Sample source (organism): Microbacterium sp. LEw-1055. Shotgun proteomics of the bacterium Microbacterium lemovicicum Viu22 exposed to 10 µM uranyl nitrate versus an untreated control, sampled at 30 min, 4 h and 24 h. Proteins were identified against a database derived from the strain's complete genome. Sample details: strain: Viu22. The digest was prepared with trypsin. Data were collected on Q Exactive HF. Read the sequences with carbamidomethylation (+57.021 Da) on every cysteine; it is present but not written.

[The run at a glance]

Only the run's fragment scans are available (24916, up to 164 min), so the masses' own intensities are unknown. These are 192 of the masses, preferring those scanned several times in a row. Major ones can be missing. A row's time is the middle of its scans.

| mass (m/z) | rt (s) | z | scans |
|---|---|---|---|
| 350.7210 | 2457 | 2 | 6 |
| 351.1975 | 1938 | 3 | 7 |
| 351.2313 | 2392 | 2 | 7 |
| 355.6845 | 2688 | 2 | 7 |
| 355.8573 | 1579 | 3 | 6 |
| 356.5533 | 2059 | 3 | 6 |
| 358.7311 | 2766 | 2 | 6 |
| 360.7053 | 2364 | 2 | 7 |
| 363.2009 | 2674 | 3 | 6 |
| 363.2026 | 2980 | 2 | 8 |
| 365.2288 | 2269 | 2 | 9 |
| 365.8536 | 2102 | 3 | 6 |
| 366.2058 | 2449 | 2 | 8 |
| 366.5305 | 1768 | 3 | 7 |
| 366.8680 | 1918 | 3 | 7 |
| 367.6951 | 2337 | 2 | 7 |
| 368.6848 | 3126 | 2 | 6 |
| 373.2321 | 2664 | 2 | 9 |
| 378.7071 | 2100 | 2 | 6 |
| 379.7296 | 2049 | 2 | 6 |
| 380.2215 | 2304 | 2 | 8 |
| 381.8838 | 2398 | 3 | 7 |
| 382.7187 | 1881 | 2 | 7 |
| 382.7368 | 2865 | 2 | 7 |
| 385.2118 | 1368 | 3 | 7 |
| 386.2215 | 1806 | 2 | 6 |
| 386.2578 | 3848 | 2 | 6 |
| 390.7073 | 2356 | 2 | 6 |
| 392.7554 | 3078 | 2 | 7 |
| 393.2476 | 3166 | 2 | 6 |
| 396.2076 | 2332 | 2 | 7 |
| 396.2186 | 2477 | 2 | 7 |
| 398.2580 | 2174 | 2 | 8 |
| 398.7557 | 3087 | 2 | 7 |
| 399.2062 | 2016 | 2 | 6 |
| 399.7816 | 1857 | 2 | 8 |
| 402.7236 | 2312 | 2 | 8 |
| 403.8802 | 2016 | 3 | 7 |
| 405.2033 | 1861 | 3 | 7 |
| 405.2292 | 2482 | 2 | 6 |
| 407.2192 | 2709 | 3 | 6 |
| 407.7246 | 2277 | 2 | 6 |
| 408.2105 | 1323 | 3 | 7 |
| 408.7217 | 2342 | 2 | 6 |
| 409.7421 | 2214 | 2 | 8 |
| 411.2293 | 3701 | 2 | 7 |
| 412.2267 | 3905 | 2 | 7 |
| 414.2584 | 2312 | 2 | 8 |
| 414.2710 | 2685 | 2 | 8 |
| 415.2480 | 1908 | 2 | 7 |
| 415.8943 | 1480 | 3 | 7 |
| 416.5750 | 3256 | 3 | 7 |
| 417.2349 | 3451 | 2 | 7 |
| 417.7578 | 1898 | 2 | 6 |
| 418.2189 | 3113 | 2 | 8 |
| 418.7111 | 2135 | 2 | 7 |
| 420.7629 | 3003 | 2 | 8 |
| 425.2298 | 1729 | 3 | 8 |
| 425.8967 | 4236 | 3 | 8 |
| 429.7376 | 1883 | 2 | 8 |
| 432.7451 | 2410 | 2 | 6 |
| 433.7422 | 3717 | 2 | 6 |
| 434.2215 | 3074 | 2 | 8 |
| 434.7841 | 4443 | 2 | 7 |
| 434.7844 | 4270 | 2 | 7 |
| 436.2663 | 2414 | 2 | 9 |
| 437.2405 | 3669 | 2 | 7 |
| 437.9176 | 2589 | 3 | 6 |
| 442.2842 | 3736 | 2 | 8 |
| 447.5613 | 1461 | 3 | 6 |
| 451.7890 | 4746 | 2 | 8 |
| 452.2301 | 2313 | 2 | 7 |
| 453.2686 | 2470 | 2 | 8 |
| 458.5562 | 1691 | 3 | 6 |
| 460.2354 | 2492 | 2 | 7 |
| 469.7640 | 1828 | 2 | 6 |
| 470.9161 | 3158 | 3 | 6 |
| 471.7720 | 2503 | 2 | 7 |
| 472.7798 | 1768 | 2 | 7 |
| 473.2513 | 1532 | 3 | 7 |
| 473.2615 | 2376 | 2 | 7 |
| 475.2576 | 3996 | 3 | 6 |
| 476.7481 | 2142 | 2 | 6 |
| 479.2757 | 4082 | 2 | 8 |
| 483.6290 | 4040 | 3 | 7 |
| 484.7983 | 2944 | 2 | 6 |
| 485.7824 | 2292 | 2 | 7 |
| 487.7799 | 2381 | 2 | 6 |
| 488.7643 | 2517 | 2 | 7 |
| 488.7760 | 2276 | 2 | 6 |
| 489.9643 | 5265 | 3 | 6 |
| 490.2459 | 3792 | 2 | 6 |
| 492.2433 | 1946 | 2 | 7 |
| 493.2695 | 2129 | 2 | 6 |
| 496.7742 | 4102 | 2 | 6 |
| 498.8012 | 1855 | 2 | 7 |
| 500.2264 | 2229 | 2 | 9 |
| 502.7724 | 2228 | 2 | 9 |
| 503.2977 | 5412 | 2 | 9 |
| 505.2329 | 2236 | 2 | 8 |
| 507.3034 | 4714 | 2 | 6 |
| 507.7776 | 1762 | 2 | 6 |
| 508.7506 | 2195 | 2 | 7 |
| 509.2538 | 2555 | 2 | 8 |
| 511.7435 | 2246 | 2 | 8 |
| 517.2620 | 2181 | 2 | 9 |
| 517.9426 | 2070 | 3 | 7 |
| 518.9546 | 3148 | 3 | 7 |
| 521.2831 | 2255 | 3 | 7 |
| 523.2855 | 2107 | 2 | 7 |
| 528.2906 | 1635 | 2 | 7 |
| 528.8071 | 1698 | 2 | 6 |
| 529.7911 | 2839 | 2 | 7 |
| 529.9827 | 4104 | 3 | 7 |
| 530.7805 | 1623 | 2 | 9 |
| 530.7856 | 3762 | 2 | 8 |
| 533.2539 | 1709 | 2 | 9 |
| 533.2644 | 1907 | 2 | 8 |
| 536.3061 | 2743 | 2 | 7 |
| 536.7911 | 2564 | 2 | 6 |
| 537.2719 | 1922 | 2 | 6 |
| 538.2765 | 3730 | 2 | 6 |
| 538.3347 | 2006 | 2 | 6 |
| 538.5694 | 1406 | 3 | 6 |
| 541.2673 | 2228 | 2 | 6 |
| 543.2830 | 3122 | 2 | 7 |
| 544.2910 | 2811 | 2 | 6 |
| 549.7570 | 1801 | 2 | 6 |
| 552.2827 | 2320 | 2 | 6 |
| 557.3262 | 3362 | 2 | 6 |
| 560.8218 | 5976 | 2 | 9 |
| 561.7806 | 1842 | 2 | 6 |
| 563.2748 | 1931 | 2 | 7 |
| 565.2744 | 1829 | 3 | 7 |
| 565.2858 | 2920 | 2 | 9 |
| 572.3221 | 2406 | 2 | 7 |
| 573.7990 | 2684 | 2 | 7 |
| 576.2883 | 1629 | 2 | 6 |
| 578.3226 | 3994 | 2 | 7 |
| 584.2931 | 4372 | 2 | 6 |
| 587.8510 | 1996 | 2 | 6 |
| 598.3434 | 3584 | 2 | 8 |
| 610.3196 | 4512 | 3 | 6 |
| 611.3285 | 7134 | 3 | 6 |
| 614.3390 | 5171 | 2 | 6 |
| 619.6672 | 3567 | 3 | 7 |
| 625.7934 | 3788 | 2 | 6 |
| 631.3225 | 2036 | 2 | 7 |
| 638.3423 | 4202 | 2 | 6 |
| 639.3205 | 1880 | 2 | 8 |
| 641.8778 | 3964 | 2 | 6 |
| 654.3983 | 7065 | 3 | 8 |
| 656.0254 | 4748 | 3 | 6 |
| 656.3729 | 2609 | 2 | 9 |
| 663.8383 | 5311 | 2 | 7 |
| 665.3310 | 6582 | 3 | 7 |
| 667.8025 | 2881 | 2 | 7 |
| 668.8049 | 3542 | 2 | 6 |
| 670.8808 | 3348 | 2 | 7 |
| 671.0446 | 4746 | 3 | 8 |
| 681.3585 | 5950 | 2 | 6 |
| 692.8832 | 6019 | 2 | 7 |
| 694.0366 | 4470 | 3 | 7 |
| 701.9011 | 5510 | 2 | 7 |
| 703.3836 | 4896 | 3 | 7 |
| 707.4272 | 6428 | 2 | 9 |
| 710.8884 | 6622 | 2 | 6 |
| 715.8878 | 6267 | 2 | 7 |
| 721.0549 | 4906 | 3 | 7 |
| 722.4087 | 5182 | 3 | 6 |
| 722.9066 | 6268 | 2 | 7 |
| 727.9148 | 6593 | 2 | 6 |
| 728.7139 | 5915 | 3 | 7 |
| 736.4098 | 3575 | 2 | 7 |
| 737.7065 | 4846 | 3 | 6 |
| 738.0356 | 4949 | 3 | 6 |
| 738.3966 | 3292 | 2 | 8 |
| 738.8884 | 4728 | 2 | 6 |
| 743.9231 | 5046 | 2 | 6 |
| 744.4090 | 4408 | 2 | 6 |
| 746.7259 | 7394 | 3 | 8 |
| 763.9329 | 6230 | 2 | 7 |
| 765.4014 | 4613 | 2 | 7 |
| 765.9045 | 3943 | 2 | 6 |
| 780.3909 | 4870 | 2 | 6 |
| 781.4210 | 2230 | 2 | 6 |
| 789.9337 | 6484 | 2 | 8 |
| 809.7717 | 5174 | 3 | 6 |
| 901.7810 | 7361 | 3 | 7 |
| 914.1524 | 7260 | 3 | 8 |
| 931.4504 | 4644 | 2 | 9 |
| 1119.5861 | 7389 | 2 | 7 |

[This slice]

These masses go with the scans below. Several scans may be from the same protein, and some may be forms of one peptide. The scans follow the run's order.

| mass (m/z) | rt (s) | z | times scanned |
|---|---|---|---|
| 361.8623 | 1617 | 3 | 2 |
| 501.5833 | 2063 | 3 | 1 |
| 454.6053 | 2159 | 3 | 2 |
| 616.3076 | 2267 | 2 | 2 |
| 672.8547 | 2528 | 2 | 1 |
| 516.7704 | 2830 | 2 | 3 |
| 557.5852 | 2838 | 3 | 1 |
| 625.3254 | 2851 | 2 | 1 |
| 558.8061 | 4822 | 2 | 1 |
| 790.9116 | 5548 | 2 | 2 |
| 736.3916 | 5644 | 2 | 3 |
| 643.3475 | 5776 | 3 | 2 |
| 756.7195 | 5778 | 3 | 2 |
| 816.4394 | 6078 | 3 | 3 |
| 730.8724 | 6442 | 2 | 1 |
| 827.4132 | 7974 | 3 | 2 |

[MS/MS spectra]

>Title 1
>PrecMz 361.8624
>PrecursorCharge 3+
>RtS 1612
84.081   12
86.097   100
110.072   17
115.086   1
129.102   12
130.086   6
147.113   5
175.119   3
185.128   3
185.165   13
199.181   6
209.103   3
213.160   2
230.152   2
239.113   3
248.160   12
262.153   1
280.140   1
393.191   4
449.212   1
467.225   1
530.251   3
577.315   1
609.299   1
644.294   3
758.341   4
Ranked matches:
1. IVINNHMSR (0.95)
Protein: a variant or close relative of Multifunctional oxoglutarate decarboxylase/oxoglutarate dehydrogenase thiamine pyrophosphate-binding subunit/dihydrolipoyllysine-residue succinyltransferase subunit (F6W70_06085, A0AAD3ZZE2, Microbacterium maritypicum)
Matched peaks:
- y1, 175.119
- y2, 262.153
- y3, 393.191
- y4, 530.251
- y5, 644.294
- y6, 758.341
- b2, 213.160
- a2, 185.165
- imm. L/I, 86.097
- imm. H, 110.072

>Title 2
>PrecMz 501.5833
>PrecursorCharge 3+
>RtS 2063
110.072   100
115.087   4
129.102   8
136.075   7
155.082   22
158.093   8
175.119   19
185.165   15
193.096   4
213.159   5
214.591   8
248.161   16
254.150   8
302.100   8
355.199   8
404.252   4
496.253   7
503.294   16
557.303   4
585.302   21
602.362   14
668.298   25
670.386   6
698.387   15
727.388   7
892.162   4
Ranked matches:
1. DREIALHGYESGR (0.90)
Protein: Cytochrome bc1 complex cytochrome b subunit (DC432_02360, A0A2T7WW73, Microbacterium testaceum)
Matched peaks:
- y1, 175.119
- y6, 668.298
- b5, 585.302
- b6, 698.387
- y1-17, 158.093
- b4-18, 496.253
- a5, 557.303
- a6, 670.386
- imm. H, 110.072
- imm. Y, 136.075

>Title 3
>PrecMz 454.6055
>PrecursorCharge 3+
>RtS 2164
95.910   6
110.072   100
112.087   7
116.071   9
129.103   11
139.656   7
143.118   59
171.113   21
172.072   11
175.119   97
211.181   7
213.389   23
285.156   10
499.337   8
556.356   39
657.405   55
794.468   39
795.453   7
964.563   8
Ranked matches:
1. IGINGLHTGPVKR (0.99)
Matched peaks:
- y1, 175.119
- y4, 499.337
- y5, 556.356
- y6, 657.405
- y7, 794.468
- y9, 964.563
- b2, 171.113
- a2, 143.118
- int(NG), 172.072
- int(GIN), 285.156
- imm. H, 110.072
- imm. R-17, 112.087

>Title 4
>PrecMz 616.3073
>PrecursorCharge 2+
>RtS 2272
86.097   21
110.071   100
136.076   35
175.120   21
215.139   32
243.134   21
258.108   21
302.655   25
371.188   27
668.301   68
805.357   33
Ranked matches:
1. EIALHGYESGR (0.90)
Protein: Cytochrome bc1 complex cytochrome b subunit (DC432_02360, A0A2T7WW73, Microbacterium testaceum)
Matched peaks:
- y1, 175.120
- y6, 668.301
- y7, 805.357
- b2, 243.134
- a2, 215.139
- imm. L/I, 86.097
- imm. H, 110.071
- imm. Y, 136.076

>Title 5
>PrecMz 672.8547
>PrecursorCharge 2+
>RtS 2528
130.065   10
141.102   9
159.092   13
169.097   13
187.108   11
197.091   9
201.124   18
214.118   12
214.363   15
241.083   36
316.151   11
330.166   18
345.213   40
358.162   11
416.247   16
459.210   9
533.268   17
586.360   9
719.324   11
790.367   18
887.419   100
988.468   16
Ranked matches:
1. VNTEVTDVAAPTK (0.90)
Matched peaks:
- y3, 345.213
- y4, 416.247
- y6, 586.360
- b2, 214.118
- b2-17, 197.091
- int(VTD), 316.151
- int(TEV), 330.166

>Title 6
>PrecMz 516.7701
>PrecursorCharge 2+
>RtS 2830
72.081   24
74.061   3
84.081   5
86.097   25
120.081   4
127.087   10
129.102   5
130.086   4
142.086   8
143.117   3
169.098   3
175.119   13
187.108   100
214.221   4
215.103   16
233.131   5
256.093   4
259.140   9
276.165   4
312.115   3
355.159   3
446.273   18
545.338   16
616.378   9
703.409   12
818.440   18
Ranked matches:
1. DVDSAVGITR (0.99)
Matched peaks:
- y1, 175.119
- y2, 276.165
- y4, 446.273
- y5, 545.338
- y6, 616.378
- y7, 703.409
- y8, 818.440
- b2, 215.103
- y2-17, 259.140
- b3-18, 312.115
- a2, 187.108
- imm. V, 72.081
- imm. T, 74.061
- imm. L/I, 86.097

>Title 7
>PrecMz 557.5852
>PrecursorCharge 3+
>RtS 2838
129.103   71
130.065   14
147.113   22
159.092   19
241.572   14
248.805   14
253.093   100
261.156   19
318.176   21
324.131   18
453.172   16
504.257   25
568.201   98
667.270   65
Ranked matches:
1. DHAEDVQAATEWGNK (0.99)
Matched peaks:
- y1, 147.113
- y2, 261.156
- y3, 318.176
- y4, 504.257
- b2, 253.093
- b3, 324.131
- b4, 453.172
- b5, 568.201
- b6, 667.270
- y1-18, 129.103
- imm. W, 159.092

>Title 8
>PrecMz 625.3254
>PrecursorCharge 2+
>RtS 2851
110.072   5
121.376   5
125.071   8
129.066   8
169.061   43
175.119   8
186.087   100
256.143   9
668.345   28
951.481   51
Ranked matches:
1. GQIPWHENIR (0.90)
Protein: Cytochrome bc1 complex cytochrome b subunit (DC432_02360, A0A2T7WW73, Microbacterium testaceum)
Matched peaks:
- y1, 175.119
- y5, 668.345
- y7, 951.481
- b2, 186.087
- b2-17, 169.061
- imm. H, 110.072

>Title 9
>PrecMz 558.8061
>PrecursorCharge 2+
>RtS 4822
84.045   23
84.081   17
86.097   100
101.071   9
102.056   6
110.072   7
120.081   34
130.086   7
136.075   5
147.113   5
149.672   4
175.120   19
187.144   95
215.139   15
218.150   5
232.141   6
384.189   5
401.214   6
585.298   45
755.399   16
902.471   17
Ranked matches:
1. TIFGLPSPER (0.99)
Matched peaks:
- y1, 175.120
- y3, 401.214
- y5, 585.298
- y7, 755.399
- y8, 902.471
- b2, 215.139
- y3-17, 384.189
- a2, 187.144
- imm. E-18, 84.045
- imm. L/I, 86.097
- imm. E, 102.056
- imm. F, 120.081

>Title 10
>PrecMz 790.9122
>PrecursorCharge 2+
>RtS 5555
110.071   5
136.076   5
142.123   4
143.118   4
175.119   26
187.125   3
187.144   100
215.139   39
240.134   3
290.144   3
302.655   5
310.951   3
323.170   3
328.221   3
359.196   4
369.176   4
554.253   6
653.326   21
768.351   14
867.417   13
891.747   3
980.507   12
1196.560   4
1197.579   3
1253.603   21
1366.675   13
Ranked matches:
1. TILGSELVDVTYDR (0.99)
Matched peaks:
- y1, 175.119
- y2, 290.144
- y4, 554.253
- y5, 653.326
- y6, 768.351
- y7, 867.417
- y8, 980.507
- y10, 1196.560
- y11, 1253.603
- y12, 1366.675
- b2, 215.139
- b3, 328.221
- a2, 187.144
- imm. Y, 136.076

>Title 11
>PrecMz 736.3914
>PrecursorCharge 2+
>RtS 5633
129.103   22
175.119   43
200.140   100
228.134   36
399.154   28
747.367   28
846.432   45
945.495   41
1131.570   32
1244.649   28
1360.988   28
Ranked matches:
1. NLLDAVVAEGSVER (0.90)
Matched peaks:
- y1, 175.119
- y7, 747.367
- y8, 846.432
- y9, 945.495
- y11, 1131.570
- y12, 1244.649
- b2, 228.134
- a2, 200.140

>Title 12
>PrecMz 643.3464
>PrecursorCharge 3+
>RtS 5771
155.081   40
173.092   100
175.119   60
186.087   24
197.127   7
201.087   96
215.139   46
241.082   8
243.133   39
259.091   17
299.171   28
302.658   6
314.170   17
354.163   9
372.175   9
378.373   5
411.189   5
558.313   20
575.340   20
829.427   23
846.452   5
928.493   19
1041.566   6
Ranked matches:
1. AEIEELGQLVAAEPFRR (0.90)
Matched peaks:
- y1, 175.119
- y4, 575.340
- y7, 846.452
- b2, 201.087
- b3, 314.170
- y4-17, 558.313
- y7-17, 829.427
- y8-17, 928.493
- a2, 173.092
- int(GQ), 186.087
- int(EI-28), 215.139
- int(EE-18), 241.082
- int(EI), 243.133
- int(EE), 259.091
- int(LGQ), 299.171
- int(EIE-18), 354.163
- int(EIE), 372.175

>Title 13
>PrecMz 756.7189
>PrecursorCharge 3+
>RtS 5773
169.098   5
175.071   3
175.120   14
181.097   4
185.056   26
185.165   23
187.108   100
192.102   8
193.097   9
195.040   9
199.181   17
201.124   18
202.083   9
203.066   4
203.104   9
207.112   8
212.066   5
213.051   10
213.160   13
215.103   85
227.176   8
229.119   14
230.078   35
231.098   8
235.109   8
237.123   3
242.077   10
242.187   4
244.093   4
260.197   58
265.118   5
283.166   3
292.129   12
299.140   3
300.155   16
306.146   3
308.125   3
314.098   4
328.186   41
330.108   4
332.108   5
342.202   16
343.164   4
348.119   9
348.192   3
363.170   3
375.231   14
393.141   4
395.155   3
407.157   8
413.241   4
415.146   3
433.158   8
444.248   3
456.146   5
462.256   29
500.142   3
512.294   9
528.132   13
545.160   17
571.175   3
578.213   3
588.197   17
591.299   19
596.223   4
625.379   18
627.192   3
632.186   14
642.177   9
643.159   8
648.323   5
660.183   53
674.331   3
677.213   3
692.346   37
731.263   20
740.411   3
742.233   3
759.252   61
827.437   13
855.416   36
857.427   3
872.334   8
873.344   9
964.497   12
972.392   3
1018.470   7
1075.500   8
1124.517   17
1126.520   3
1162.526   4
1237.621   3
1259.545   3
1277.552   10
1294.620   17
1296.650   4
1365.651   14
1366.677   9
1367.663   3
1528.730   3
Ranked matches:
1. DVLIDIAYAGICHSDIHTVR (0.99)
Matched peaks:
- y1, 175.120
- y3, 375.231
- y4, 512.294
- y5, 625.379
- y7, 827.437
- y8, 964.497
- y9, 1124.517
- y10, 1237.621
- y11, 1294.620
- y12, 1365.651
- b2, 215.103
- b3, 328.186
- b7, 740.411
- b14, 1528.730
- y12-18^2, 674.331
- a2, 187.108
- int(YAG), 292.129
- int(DIA), 300.155
- int(AYA), 306.146
- int(LID), 342.202
- int(IAY), 348.192
- int(IDIA), 413.241

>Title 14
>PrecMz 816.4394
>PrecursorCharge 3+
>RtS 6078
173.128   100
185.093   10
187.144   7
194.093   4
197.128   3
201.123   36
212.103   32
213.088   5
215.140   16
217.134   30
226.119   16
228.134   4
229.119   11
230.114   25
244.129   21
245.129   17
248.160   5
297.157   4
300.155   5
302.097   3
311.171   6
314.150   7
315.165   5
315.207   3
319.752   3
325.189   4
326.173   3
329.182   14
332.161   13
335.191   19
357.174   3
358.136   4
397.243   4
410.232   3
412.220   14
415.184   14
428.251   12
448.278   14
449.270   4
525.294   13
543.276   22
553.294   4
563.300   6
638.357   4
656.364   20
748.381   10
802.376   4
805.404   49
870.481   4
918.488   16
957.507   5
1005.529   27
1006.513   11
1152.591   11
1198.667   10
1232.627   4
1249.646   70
Ranked matches:
1. TVQTLIDADKIPFSLGGQDLSTK (0.99)
Matched peaks:
- y2, 248.160
- y3, 335.191
- y4, 448.278
- y5, 563.300
- y7, 748.381
- y8, 805.404
- y9, 918.488
- y10, 1005.529
- y11, 1152.591
- y12, 1249.646
- b2, 201.123
- b3, 329.182
- b11, 1198.667
- y12-17, 1232.627
- b3-18, 311.171
- b4-18, 412.220
- b5-18, 525.294
- a2, 173.128
- int(TL-28), 187.144
- int(TL-18), 197.128
- int(QT-18), 212.103
- int(TL), 215.140
- int(PF-28), 217.134
- int(VQ), 228.134
- int(ID), 229.119
- int(QT), 230.114
- int(DK), 244.129
- int(PF), 245.129
- int(IDA), 300.155
- int(DAD), 302.097
- int(PFS-18), 314.150
- int(ADK), 315.165
- int(PFS), 332.161
- int(QDL), 357.174
- int(GGQD), 358.136
- int(IDAD), 415.184
- int(ADKI), 428.251

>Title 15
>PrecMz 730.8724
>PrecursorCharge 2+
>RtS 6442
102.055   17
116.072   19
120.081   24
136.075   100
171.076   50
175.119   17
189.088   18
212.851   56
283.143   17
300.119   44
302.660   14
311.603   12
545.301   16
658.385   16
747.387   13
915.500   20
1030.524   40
Ranked matches:
1. STELDWALEQLR (0.99)
Matched peaks:
- y1, 175.119
- y4, 545.301
- y5, 658.385
- y7, 915.500
- y8, 1030.524
- b2, 189.088
- b2-18, 171.076
- b3-18, 300.119
- imm. E, 102.055

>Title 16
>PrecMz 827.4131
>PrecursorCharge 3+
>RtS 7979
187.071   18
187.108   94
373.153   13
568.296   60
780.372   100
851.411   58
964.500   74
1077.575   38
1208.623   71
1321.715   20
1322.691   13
Ranked matches:
1. SVADATEWADLIMILAPDQHQR (0.90)
Matched peaks:
- y4, 568.296
- y6, 780.372
- y7, 851.411
- y8, 964.500
- y9, 1077.575
- y10, 1208.623
- y11, 1321.715
- b2, 187.108
- int(AD), 187.071
- int(WAD), 373.153

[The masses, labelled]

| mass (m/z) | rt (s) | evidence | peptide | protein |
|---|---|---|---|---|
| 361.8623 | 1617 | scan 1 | IVINNHMSR | a variant or close relative of Multifunctional oxoglutarate decarboxylase/oxoglutarate dehydrogenase thiamine pyrophosphate-binding subunit/dihydrolipoyllysine-residue succinyltransferase subunit (A0AAD3ZZE2) |
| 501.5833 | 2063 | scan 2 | DREIALHGYESGR | Cytochrome bc1 complex cytochrome b subunit (A0A2T7WW73) |
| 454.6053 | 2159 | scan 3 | IGINGLHTGPVKR | - |
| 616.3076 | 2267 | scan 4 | EIALHGYESGR | Cytochrome bc1 complex cytochrome b subunit (A0A2T7WW73) |
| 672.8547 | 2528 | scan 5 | VNTEVTDVAAPTK | - |
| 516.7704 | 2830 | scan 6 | DVDSAVGITR | - |
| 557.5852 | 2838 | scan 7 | DHAEDVQAATEWGNK | - |
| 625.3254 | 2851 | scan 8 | GQIPWHENIR | Cytochrome bc1 complex cytochrome b subunit (A0A2T7WW73) |
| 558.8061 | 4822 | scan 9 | TIFGLPSPER | - |
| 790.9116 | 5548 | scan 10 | TILGSELVDVTYDR | - |
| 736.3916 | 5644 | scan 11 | NLLDAVVAEGSVER | - |
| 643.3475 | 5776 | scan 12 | AEIEELGQLVAAEPFRR | - |
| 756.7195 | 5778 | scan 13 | DVLIDIAYAGICHSDIHTVR | - |
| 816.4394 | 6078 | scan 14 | TVQTLIDADKIPFSLGGQDLSTK | - |
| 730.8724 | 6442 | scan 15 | STELDWALEQLR | - |
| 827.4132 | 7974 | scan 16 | SVADATEWADLIMILAPDQHQR | - |

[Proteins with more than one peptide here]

- Scans 2, 4 and 8: 3 peptides of Cytochrome bc1 complex cytochrome b subunit (DC432_02360, A0A2T7WW73, Microbacterium testaceum). These scans cover residues 467-479 and 520-529 of its 614 residues.